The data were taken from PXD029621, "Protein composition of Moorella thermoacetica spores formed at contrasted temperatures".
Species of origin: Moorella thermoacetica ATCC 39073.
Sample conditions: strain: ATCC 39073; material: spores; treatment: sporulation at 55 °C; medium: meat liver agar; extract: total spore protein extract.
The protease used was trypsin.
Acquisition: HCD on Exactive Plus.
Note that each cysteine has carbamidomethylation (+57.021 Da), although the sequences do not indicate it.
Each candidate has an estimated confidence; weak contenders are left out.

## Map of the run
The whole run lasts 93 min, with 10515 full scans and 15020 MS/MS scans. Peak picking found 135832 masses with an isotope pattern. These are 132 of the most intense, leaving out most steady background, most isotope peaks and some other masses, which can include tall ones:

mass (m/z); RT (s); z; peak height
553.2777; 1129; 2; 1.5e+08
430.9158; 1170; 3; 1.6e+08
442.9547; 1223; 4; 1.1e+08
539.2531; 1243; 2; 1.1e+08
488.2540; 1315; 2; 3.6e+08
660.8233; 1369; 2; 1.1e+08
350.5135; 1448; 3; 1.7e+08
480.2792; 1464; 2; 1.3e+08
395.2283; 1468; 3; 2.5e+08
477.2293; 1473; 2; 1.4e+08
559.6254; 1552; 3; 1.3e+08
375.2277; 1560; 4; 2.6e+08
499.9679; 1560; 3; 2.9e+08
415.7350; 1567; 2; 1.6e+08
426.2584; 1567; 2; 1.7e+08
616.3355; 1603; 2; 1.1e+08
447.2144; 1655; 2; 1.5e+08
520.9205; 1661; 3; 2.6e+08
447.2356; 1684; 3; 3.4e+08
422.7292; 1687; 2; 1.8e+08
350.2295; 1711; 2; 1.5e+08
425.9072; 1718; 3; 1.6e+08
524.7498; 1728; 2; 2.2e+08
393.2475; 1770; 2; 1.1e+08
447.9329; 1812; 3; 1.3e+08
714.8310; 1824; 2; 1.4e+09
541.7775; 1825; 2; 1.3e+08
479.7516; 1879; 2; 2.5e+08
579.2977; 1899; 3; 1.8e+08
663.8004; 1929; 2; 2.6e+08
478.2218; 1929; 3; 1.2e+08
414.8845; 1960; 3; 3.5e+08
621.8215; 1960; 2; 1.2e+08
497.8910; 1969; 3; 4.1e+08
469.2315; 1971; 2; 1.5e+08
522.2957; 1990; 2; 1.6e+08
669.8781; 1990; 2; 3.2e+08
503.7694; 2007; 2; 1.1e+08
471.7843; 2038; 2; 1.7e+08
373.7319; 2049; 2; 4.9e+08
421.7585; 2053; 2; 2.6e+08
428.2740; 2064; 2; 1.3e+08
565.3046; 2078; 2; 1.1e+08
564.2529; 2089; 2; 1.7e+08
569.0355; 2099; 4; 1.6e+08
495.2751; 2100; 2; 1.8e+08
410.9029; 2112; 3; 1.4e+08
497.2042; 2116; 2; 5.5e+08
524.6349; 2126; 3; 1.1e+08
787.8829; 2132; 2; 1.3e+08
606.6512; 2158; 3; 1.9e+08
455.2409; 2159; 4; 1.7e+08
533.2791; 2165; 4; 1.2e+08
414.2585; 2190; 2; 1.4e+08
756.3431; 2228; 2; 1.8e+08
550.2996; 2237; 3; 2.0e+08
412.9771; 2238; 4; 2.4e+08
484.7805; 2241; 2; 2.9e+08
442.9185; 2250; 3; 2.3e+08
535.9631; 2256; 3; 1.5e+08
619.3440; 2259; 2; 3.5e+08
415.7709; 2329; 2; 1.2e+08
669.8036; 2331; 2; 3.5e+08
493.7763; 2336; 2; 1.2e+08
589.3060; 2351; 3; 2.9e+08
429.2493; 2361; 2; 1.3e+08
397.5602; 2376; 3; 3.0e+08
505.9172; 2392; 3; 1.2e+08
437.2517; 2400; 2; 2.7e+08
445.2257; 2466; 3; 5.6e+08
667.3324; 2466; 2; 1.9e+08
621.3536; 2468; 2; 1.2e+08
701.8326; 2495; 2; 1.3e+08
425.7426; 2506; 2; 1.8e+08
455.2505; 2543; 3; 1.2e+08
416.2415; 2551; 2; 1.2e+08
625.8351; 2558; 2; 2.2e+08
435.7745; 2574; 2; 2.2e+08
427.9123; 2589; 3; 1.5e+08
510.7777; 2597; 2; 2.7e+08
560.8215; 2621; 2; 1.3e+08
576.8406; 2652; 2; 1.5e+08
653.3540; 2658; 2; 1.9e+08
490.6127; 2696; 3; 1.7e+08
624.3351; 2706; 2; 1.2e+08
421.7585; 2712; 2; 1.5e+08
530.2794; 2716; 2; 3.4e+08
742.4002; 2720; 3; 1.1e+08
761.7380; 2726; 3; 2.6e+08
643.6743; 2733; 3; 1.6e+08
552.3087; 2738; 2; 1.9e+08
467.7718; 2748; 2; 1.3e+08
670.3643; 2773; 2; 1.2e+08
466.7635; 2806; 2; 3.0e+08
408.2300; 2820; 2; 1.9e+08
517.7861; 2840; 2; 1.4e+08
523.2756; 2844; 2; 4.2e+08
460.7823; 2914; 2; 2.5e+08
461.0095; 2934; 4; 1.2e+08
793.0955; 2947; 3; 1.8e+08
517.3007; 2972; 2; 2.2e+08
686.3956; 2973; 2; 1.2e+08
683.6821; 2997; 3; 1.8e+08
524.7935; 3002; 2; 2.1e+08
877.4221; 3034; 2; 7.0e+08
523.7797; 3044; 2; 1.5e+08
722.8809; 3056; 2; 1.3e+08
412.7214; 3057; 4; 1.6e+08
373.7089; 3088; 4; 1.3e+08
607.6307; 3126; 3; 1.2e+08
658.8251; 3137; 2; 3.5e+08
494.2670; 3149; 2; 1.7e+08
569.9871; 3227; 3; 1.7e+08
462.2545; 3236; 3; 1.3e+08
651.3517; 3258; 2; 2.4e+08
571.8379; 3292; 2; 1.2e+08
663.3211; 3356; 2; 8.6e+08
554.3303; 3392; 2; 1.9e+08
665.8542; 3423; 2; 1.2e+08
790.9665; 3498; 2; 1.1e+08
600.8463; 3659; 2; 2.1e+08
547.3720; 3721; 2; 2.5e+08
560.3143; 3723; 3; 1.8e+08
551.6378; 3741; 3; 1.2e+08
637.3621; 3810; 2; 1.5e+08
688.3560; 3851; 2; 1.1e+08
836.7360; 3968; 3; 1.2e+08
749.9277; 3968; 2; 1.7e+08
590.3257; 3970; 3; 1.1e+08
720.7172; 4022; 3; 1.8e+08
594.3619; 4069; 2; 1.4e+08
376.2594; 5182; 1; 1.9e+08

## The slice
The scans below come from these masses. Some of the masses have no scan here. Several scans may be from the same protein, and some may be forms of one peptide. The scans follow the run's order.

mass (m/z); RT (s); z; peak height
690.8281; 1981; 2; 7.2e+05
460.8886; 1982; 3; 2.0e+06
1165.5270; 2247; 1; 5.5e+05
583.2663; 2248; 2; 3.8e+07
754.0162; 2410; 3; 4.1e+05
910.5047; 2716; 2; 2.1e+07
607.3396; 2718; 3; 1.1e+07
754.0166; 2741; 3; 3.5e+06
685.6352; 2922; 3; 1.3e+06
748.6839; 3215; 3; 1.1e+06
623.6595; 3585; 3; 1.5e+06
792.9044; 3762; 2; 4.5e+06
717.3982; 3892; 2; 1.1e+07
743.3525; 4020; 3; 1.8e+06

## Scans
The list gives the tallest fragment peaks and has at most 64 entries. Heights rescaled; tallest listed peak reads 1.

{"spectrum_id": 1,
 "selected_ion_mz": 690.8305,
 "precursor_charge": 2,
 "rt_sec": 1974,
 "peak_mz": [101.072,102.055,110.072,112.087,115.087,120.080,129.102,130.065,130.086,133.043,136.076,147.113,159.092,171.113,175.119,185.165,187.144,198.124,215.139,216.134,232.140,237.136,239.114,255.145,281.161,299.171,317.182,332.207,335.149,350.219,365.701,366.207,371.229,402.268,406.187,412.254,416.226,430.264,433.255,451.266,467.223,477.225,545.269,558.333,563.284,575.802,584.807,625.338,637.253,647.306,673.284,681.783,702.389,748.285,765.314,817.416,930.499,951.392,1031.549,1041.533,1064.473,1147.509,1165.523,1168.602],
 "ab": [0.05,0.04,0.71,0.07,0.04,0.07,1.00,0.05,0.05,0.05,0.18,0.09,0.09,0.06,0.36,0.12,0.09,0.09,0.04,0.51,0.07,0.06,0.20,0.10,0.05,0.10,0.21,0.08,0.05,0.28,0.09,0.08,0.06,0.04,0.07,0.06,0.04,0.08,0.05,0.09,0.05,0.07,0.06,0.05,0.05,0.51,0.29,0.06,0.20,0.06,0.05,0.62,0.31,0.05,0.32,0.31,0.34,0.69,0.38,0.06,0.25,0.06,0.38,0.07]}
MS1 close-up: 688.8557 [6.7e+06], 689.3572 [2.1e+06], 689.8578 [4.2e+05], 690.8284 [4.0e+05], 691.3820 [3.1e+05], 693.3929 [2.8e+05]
Marked peaks:
- 175.119: y1 +R
- 335.149: y2 +C
- 406.187: y3 +A
- 477.225: y4 +A
- 637.253: y5 +C
- 765.314: y6 +Q
- 951.392: y7 +W
- 1064.473: y8 +I
- 1165.523: y9 +T
- 216.134: b2 +SK
- 317.182: b3 +T
- 430.264: b4 +I
- 748.285: y6-NH3
- 1147.509: y9-H2O
- 198.124: b2-H2O
- 299.171: b3-H2O
- 412.254: b4-H2O
- 402.268: a4
- 101.072: imm. Q
- 112.087: imm. R-NH3
- 133.043: imm. C(cam)
- 159.092: imm. W
ID: SKTIWQCAACR, probability 99%

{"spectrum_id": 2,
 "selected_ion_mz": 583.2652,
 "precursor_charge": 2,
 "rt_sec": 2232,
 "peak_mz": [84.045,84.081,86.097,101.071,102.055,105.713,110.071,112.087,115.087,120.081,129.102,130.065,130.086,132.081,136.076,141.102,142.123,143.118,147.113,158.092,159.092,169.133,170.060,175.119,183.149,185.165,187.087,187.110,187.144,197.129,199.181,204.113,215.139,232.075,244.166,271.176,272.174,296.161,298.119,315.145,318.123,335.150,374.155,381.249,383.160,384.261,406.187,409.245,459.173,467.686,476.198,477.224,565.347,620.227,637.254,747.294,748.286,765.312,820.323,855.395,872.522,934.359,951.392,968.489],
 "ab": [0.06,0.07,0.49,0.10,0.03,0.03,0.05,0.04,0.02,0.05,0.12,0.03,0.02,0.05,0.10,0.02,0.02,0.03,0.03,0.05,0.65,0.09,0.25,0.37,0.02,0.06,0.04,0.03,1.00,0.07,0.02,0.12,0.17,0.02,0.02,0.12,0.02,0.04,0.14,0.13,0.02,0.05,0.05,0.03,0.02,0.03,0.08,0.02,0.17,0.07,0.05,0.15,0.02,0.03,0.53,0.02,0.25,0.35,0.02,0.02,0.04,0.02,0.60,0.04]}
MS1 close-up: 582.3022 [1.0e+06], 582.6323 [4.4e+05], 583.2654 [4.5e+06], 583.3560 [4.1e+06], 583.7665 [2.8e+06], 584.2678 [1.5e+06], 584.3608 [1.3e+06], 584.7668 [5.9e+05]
Relative to scan 1, this peptide measures about 215.13 Da lighter. Recurring here: scan 1's y1, y2, y3, y4, y5, y6 and y7. Shifted by that mass: that scan's b4 to 215.139 (b2 here).
Marked peaks:
- 175.119: y1 +R
- 335.150: y2 +C
- 406.187: y3 +A
- 477.224: y4 +A
- 637.254: y5 +C
- 765.312: y6 +Q
- 383.160: y6(2+)
- 951.392: y7 +W
- 476.198: y7(2+)
- 215.139: b2 +TI
- 158.092: y1-NH3
- 318.123: y2-NH3
- 620.227: y5-NH3
- 748.286: y6-NH3
- 934.359: y7-NH3
- 467.686: y7-NH3(2+)
- 197.129: b2-H2O
- 187.144: a2
- 232.075: int CA
- 315.145: int WQ
- 84.045: imm. Q-NH3
- 86.097: imm. L/I
- 101.071: imm. Q
- 112.087: imm. R-NH3
- 159.092: imm. W
ID: TIWQCAACR, probability 99%

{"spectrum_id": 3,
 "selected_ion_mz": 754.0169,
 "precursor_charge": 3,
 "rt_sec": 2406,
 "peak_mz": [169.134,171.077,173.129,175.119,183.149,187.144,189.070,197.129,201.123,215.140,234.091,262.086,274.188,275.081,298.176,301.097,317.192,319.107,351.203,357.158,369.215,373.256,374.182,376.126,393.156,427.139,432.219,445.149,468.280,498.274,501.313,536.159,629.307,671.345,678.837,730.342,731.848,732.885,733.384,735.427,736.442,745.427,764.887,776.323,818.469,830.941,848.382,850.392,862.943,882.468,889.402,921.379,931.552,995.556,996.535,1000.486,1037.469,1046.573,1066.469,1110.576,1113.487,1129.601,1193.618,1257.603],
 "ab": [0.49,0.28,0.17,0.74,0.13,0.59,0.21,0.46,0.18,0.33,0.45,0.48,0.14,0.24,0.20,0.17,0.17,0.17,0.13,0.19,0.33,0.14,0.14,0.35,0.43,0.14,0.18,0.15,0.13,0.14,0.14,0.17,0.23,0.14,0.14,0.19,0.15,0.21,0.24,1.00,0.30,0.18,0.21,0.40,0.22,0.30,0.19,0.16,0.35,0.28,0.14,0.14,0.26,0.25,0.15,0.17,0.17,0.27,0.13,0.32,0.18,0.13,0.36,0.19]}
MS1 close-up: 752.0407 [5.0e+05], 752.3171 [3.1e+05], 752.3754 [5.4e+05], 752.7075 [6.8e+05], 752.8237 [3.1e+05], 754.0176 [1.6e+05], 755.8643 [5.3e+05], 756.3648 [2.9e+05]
Marked peaks:
- 175.119: y1 +R
- 274.188: y2 +V
- 373.256: y3 +V
- 501.313: y4 +Q
- 735.427: y6 +PH
- 882.468: y7 +M[+15.9949]
- 995.556: y8 +L
- 498.274: y8(2+)
- 1110.576: y9 +D
- 1257.603: y10 +M[+15.9949]
- 629.307: y10(2+)
- 678.837: y11(2+) +V
- 764.887: y13(2+) +TA
- 862.943: y15(2+) +PV
- 262.086: b2 +CT
- 319.107: b3 +G
- 376.126: b4 +G
- 536.159: b5 +C
- 818.469: y7-CH4SO
- 931.552: y8-CH4SO
- 1046.573: y9-CH4SO
- 1193.618: y10-CH4SO
- 732.885: y13-CH4SO(2+)
- 830.941: y15-CH4SO(2+)
- 301.097: b3-H2O
- 234.091: a2
- 275.081: int GGC
- 298.176: int PVT
- 357.158: int CPV
- 369.215: int PVTA
- 468.280: int PVTAV
- 733.384: y13-CH4SO(2+) iso1
ID: CTGGCPVTAVM[+15.9949]DLM[+15.9949]PHQVVR, probability 99%

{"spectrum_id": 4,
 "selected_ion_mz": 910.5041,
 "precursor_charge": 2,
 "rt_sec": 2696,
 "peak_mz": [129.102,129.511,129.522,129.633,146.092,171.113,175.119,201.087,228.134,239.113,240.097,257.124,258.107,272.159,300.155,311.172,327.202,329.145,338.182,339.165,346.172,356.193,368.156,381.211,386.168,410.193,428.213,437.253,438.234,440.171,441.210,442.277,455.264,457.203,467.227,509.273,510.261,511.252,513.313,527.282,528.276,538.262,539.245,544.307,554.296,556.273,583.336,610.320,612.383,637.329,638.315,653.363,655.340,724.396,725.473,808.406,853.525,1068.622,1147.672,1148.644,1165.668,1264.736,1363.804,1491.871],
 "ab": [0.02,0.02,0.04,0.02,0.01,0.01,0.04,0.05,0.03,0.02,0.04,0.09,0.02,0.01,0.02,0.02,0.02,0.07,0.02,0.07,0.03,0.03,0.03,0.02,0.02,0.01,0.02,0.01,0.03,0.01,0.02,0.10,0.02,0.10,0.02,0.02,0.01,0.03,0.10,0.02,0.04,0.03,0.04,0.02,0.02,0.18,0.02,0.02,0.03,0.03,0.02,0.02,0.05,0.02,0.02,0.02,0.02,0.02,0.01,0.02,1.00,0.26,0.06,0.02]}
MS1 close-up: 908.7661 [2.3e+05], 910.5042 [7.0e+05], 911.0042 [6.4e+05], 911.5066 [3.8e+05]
Marked peaks:
- 175.119: y1 +R
- 442.277: y4 +PVA
- 513.313: y5 +A
- 612.383: y6 +V
- 725.473: y7 +L
- 853.525: y8 +Q
- 1068.622: y10 +SQ
- 1165.668: y11 +P
- 583.336: y11(2+)
- 1264.736: y12 +V
- 1363.804: y13 +V
- 1491.871: y14 +Q
- 201.087: b2 +AE
- 329.145: b3 +Q
- 457.203: b4 +Q
- 556.273: b5 +V
- 655.340: b6 +V
- 1148.644: y11-NH3
- 538.262: b5-H2O
- 539.245: b5-NH3
- 637.329: b6-H2O
- 638.315: b6-NH3
- 528.276: a5
- 171.113: int VA
- 228.134: int QV
- 240.097: int EQ-H2O
- 257.124: int QQ
- 258.107: int EQ
- 327.202: int QVV
- 356.193: int QQV
- 368.156: int EQQ-H2O
- 386.168: int EQQ
- 441.210: int PSQQ
- 455.264: int QQVV
- 554.296: int PSQQL
- 653.363: int PSQQLV
ID: AEQQVVPSQQLVAPVAR, probability 99%

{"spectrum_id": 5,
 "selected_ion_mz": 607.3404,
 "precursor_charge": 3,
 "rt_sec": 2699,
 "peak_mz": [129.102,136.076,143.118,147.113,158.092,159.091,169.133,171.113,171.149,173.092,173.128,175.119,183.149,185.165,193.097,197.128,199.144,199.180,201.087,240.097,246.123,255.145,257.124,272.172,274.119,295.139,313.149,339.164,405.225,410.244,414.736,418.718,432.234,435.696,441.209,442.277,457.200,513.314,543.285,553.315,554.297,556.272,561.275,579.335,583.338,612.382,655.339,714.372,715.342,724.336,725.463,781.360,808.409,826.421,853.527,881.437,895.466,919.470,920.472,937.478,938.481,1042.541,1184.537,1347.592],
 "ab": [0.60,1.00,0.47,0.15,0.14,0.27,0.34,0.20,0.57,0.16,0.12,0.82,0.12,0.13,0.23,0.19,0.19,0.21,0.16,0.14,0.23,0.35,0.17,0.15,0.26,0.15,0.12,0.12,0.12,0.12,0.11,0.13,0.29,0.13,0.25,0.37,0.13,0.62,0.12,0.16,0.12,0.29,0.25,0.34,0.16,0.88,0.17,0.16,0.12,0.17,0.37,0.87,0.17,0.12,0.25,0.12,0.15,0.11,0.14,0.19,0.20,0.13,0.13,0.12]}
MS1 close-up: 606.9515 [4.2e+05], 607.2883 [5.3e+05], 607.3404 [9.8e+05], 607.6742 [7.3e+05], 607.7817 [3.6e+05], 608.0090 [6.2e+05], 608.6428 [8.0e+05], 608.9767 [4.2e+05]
The same neutral mass as scan 4, at another charge and at about the same time. Recurring here: scan 4's b6, y1, y4, y5, y6, y7, y8 and y11(2+).
Marked peaks:
- 175.119: y1 +R
- 442.277: y4 +PVA
- 513.314: y5 +A
- 612.382: y6 +V
- 725.463: y7 +L
- 853.527: y8 +Q
- 583.338: y11(2+) +PSQ
- 201.087: b2 +AE
- 457.200: b4 +QQ
- 556.272: b5 +V
- 655.339: b6 +V
- 158.092: y1-NH3
- 173.092: a2
- 295.139: int PSQ-H2O
- 313.149: int PSQ
- 441.209: int PSQQ
- 554.297: int PSQQL
ID: AEQQVVPSQQLVAPVAR, probability 99%

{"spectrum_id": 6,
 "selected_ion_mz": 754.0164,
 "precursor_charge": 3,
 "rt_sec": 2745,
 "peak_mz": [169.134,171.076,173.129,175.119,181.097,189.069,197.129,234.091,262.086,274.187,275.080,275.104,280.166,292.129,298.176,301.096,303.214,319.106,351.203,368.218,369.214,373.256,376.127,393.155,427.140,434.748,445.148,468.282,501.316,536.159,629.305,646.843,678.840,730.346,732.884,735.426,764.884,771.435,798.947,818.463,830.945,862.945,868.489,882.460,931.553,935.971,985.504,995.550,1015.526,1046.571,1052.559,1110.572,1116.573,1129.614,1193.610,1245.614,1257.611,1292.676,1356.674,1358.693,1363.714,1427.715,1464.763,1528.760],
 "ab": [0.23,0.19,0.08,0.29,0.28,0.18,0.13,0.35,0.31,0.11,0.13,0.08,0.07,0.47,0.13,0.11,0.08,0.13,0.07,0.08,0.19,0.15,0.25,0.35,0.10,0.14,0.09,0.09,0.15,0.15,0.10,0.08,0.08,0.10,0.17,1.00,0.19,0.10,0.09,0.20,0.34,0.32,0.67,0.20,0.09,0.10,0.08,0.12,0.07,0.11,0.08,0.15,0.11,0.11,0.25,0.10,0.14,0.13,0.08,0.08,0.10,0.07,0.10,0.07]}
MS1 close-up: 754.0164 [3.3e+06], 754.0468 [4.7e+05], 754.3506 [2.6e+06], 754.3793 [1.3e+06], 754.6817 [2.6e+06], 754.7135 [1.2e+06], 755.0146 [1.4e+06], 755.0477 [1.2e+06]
The same precursor as scan 3, but 6 min later. The peaks in common include that scan's y7, y8, y9, y10, y10(2+), y11(2+), y13(2+) and y15(2+).
Marked peaks:
- 175.119: y1 +R
- 274.187: y2 +V
- 373.256: y3 +V
- 501.316: y4 +Q
- 735.426: y6 +PH
- 368.218: y6(2+)
- 882.460: y7 +M[+15.9949]
- 995.550: y8 +L
- 1110.572: y9 +D
- 1257.611: y10 +M[+15.9949]
- 629.305: y10(2+)
- 1356.674: y11 +V
- 678.840: y11(2+)
- 1427.715: y12 +A
- 1528.760: y13 +T
- 764.884: y13(2+)
- 862.945: y15(2+) +PV
- 262.086: b2 +CT
- 319.106: b3 +G
- 376.127: b4 +G
- 536.159: b5 +C
- 818.463: y7-CH4SO
- 931.553: y8-CH4SO
- 1046.571: y9-CH4SO
- 1193.610: y10-CH4SO
- 1292.676: y11-CH4SO
- 646.843: y11-CH4SO(2+)
- 1363.714: y12-CH4SO
- 1464.763: y13-CH4SO
- 732.884: y13-CH4SO(2+)
- 830.945: y15-CH4SO(2+)
- 301.096: b3-H2O
- 234.091: a2
- 169.134: int PV-CO
- 197.129: int PV
- 275.080: int GGC
- 280.166: int PVT-H2O
- 298.176: int PVT
- 369.214: int PVTA
- 468.282: int PVTAV
ID: CTGGCPVTAVM[+15.9949]DLM[+15.9949]PHQVVR, probability 99%

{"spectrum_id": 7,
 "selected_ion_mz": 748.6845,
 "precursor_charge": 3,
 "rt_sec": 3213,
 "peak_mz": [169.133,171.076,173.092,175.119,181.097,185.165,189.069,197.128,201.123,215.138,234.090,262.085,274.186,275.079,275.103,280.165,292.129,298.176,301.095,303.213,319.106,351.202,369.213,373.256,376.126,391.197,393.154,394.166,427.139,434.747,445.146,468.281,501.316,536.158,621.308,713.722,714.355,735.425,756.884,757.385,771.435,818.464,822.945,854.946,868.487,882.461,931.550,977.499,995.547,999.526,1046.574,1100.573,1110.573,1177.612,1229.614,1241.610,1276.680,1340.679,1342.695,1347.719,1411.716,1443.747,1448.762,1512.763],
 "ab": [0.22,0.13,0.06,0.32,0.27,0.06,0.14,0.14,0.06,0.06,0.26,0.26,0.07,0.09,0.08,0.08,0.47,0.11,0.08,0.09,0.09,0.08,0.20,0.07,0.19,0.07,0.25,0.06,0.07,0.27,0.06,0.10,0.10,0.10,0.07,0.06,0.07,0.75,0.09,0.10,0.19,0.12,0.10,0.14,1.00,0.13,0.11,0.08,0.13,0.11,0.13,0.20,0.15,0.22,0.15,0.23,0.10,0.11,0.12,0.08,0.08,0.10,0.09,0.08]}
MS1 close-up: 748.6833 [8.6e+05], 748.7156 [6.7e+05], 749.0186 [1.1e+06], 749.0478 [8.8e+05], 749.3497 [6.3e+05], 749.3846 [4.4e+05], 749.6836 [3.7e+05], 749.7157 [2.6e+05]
Compared with scan 6, this peptide measures about 16.00 Da lighter. Recurring here: scan 6's y1, y2, y3, y4, y6, y7, y8 and y9. Moved by the same mass, divided by the ion's charge: scan 6's y10 to 1241.610, y10(2+) to 621.308, y11 to 1340.679, y12 to 1411.716, y13 to 1512.763.
Marked peaks:
- 175.119: y1 +R
- 274.186: y2 +V
- 373.256: y3 +V
- 501.316: y4 +Q
- 735.425: y6 +PH
- 882.461: y7 +M[+15.9949]
- 995.547: y8 +L
- 1110.573: y9 +D
- 1241.610: y10 +M
- 621.308: y10(2+)
- 1340.679: y11 +V
- 1411.716: y12 +A
- 1512.763: y13 +T
- 756.884: y13(2+)
- 854.946: y15(2+) +PV
- 262.085: b2 +CT
- 319.106: b3 +G
- 376.126: b4 +G
- 536.158: b5 +C
- 818.464: y7-CH4SO
- 931.550: y8-CH4SO
- 1046.574: y9-CH4SO
- 1177.612: y10-CH4SO
- 1276.680: y11-CH4SO
- 1347.719: y12-CH4SO
- 1448.762: y13-CH4SO
- 822.945: y15-CH4SO(2+)
- 301.095: b3-H2O
- 234.090: a2
- 275.079: int GGC
- 280.165: int PVT-H2O
- 298.176: int PVT
- 369.213: int PVTA
- 468.281: int PVTAV
- 757.385: y13(2+) iso1
ID: CTGGCPVTAVMDLM[+15.9949]PHQVVR, probability 99%
Likely interfering peptide: YQVNGPAATLETMPPLEEKR/3 at m/z 748.72, with b2 292.129, y2 303.213, b3 391.197, y6 771.435, y7 868.487, y8 999.526, y9 1100.573, y10 1229.614, y11 1342.695, y12 1443.747

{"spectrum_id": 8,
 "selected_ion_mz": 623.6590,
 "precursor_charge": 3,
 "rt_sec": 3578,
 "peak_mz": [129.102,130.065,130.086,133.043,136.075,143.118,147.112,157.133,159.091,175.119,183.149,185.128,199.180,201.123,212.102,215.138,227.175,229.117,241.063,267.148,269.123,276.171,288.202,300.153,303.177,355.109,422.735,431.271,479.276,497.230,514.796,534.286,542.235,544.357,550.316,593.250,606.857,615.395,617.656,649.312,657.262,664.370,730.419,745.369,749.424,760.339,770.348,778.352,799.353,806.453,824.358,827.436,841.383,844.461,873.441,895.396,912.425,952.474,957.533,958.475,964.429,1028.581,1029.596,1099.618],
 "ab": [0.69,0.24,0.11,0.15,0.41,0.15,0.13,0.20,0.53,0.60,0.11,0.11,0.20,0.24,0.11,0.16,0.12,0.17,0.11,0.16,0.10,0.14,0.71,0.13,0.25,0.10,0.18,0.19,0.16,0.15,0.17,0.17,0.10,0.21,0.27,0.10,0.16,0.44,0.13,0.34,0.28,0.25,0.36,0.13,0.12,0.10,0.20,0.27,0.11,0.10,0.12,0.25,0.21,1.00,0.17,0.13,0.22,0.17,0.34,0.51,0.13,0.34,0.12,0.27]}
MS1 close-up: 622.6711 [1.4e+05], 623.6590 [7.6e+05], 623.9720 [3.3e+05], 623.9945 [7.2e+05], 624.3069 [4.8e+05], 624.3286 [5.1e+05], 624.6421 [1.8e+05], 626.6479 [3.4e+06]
Marked peaks:
- 175.119: y1 +R
- 303.177: y2 +Q
- 431.271: y3 +K
- 544.357: y4 +L
- 615.395: y5 +A
- 730.419: y6 +D
- 844.461: y7 +N
- 422.735: y7(2+)
- 957.533: y8 +I
- 479.276: y8(2+)
- 1028.581: y9 +A
- 514.796: y9(2+)
- 1099.618: y10 +A
- 550.316: y10(2+)
- 606.857: y11(2+) +I
- 664.370: y12(2+) +D
- 749.424: y14(2+) +GI
- 806.453: y15(2+) +N
- 542.235: b5
- 657.262: b6 +D
- 770.348: b7 +I
- 841.383: b8 +A
- 912.425: b9 +A
- 827.436: y7-NH3
- 355.109: b3-NH3
- 824.358: b8-NH3
- 895.396: b9-NH3
- 133.043: a1
- 617.656: precursor-H2O(3+)
- 157.133: int IA-CO
- 185.128: int IA
- 201.123: int ID-CO
- 212.102: int PN
- 229.117: int ID
- 269.123: int PNG
- 300.153: int DIA
ID: CPNGIDIAAINDALKQR, probability 99%

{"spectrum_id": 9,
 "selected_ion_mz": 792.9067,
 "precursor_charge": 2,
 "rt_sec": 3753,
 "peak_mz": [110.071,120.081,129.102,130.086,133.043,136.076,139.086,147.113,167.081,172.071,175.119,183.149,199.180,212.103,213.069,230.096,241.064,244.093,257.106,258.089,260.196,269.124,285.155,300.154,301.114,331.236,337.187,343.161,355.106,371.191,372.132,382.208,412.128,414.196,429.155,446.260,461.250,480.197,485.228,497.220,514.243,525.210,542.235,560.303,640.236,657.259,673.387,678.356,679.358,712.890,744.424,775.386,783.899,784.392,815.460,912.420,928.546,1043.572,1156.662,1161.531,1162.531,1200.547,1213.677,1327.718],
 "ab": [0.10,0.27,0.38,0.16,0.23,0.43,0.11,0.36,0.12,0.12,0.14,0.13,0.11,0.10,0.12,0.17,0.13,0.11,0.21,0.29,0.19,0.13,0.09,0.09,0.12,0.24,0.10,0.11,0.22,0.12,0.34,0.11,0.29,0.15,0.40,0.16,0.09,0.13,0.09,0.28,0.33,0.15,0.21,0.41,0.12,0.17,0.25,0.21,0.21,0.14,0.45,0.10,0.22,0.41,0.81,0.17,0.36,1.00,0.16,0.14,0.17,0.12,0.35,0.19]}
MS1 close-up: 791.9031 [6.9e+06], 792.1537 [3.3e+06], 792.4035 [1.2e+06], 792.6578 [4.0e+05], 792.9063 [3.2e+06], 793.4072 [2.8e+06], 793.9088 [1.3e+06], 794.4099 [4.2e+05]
Relative to scan 8, this peptide measures about 284.16 Da lighter. Shared peaks include that scan's b5, b6 and b9. Shifted by that mass: that scan's y3 to 147.113 (y1 here), y4 to 260.196 (y2 here), y5 to 331.236 (y3 here), y6 to 446.260 (y4 here), y7 to 560.303 (y5 here).
Marked peaks:
- 147.113: y1 +K
- 260.196: y2 +L
- 331.236: y3 +A
- 446.260: y4 +D
- 560.303: y5 +N
- 673.387: y6 +I
- 744.424: y7 +A
- 815.460: y8 +A
- 928.546: y9 +I
- 1043.572: y10 +D
- 1156.662: y11 +I
- 1213.677: y12 +G
- 1327.718: y13 +N
- 712.890: y14(2+) +P
- 258.089: b2 +CP
- 372.132: b3 +N
- 429.155: b4 +G
- 542.235: b5 +I
- 657.259: b6 +D
- 912.420: b9 +IAA
- 129.102: y1-H2O
- 130.086: y1-NH3
- 355.106: b3-NH3
- 412.128: b4-NH3
- 525.210: b5-NH3
- 640.236: b6-NH3
- 133.043: a1
- 230.096: a2
- 514.243: a5
- 783.899: precursor-H2O(2+)
- 784.392: precursor-NH3(2+)
- 172.071: int NG
- 212.103: int PN
- 269.124: int PNG
- 285.155: int NGI
- 300.154: int DIA
- 301.114: int NDA
- 343.161: int IND
- 371.191: int DIAA
- 382.208: int PNGI
- 414.196: int AIND
ID: CPNGIDIAAINDALK, probability 99%

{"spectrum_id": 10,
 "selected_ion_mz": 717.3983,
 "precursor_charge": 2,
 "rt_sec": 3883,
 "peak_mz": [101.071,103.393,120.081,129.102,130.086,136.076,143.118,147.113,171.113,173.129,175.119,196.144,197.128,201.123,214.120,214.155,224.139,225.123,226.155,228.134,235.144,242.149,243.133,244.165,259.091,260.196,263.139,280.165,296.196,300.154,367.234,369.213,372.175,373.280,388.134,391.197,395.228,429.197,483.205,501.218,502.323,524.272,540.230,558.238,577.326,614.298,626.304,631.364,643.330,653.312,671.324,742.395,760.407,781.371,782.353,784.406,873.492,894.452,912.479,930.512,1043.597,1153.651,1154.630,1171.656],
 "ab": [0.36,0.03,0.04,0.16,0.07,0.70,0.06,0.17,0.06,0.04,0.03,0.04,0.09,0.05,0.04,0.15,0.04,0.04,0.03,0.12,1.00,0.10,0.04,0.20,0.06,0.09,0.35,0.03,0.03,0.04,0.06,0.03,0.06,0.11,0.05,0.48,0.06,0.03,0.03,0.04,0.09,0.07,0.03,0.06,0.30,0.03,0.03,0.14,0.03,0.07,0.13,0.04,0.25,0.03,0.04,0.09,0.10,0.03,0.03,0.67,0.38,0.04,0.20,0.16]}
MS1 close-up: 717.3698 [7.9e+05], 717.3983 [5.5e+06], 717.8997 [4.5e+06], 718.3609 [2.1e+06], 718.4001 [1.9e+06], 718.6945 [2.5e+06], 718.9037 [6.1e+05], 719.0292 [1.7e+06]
Marked peaks:
- 147.113: y1 +K
- 260.196: y2 +L
- 373.280: y3 +L
- 502.323: y4 +E
- 631.364: y5 +E
- 760.407: y6 +E
- 873.492: y7 +L
- 930.512: y8 +G
- 1043.597: y9 +L
- 1171.656: y10 +Q
- 263.139: b2 +YV
- 391.197: b3 +Q
- 129.102: y1-H2O
- 130.086: y1-NH3
- 742.395: y6-H2O
- 1153.651: y10-H2O
- 1154.630: y10-NH3
- 577.326: y10-H2O(2+)
- 235.144: a2
- 143.118: int LG-CO
- 171.113: int LG
- 214.155: int QL-CO
- 225.123: int LE-H2O
- 228.134: int VQ
- 242.149: int QL
- 243.133: int LE
- 259.091: int EE
- 300.154: int GLE
- 372.175: int LEE
- 388.134: int EEE
- 429.197: int GLEE
- 501.218: int LEEE
- 101.071: imm. Q
- 136.076: imm. Y
ID: YVQLGLEEELLK, probability 99%

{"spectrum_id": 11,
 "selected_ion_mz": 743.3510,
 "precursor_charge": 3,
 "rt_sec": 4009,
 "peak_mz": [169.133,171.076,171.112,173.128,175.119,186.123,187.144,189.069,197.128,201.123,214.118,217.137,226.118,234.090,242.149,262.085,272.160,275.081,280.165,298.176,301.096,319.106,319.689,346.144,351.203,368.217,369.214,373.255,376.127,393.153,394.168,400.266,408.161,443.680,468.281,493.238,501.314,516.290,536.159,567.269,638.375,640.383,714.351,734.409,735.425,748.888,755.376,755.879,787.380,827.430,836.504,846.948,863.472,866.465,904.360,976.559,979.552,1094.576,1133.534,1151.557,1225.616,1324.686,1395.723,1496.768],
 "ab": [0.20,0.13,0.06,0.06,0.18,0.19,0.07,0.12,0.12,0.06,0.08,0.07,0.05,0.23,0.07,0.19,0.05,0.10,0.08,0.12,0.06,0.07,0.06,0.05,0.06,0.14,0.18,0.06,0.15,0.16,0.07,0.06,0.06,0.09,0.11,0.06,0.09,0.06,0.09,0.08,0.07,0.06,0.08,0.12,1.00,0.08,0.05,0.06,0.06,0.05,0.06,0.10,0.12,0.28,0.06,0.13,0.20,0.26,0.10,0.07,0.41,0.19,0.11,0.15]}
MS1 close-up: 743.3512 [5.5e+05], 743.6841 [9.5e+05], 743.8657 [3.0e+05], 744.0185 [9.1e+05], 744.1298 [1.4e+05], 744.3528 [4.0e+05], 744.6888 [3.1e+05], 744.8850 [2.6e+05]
Relative to scan 7, the neutral mass is about 16.00 Da lighter. Shared peaks include that scan's b2, b3, b4, b5, y1, y3, y4 and y6. Moved by the same mass: scan 7's y7 to 866.465, y8 to 979.552, y9 to 1094.576, y10 to 1225.616, y11 to 1324.686.
Marked peaks:
- 175.119: y1 +R
- 373.255: y3 +VV
- 501.314: y4 +Q
- 638.375: y5 +H
- 319.689: y5(2+)
- 735.425: y6 +P
- 368.217: y6(2+)
- 866.465: y7 +M
- 979.552: y8 +L
- 1094.576: y9 +D
- 1225.616: y10 +M
- 1324.686: y11 +V
- 1395.723: y12 +A
- 1496.768: y13 +T
- 748.888: y13(2+)
- 846.948: y15(2+) +PV
- 262.085: b2 +CT
- 319.106: b3 +G
- 376.127: b4 +G
- 536.159: b5 +C
- 904.360: b9
- 301.096: b3-H2O
- 234.090: a2
- 169.133: int PV-CO
- 171.112: int AV
- 173.128: int VT-CO
- 197.128: int PV
- 201.123: int VT
- 272.160: int VTA
- 275.081: int GGC
- 280.165: int PVT-H2O
- 298.176: int PVT
- 346.144: int VMD
- 369.214: int PVTA
- 468.281: int PVTAV
ID: CTGGCPVTAVMDLMPHQVVR, probability 99%

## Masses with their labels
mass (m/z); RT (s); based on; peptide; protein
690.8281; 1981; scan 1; SKTIWQCAACR; Heterodisulfide reductase, C subunit (Q2RJ79)
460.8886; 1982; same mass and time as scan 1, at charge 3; SKTIWQCAACR; Heterodisulfide reductase, C subunit (Q2RJ79)
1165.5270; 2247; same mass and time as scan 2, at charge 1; TIWQCAACR; Heterodisulfide reductase, C subunit (Q2RJ79)
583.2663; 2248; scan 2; TIWQCAACR; Heterodisulfide reductase, C subunit (Q2RJ79)
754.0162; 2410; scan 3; CTGGCPVTAVM[+15.9949]DLM[+15.9949]PHQVVR; Heterodisulfide reductase, C subunit (Q2RJ79)
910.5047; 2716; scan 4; AEQQVVPSQQLVAPVAR; Heterodisulfide reductase, C subunit (Q2RJ79)
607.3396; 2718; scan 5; AEQQVVPSQQLVAPVAR; Heterodisulfide reductase, C subunit (Q2RJ79)
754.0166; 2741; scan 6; CTGGCPVTAVM[+15.9949]DLM[+15.9949]PHQVVR; Heterodisulfide reductase, C subunit (Q2RJ79)
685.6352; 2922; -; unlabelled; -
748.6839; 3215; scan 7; CTGGCPVTAVMDLM[+15.9949]PHQVVR; Heterodisulfide reductase, C subunit (Q2RJ79)
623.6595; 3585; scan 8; CPNGIDIAAINDALKQR; Heterodisulfide reductase, C subunit (Q2RJ79)
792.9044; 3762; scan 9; CPNGIDIAAINDALK; Heterodisulfide reductase, C subunit (Q2RJ79)
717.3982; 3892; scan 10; YVQLGLEEELLK; Heterodisulfide reductase, C subunit (Q2RJ79)
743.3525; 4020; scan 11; CTGGCPVTAVMDLMPHQVVR; Heterodisulfide reductase, C subunit (Q2RJ79)

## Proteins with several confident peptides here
- Scans 1, 2, 3, 4, 5, 6, 7, 8, 9, 10 and 11: 7 peptides of Heterodisulfide reductase, C subunit (Moth_1196, Q2RJ79). These scans cover residues 2-18, 33-75 and 81-97 of its 184 residues.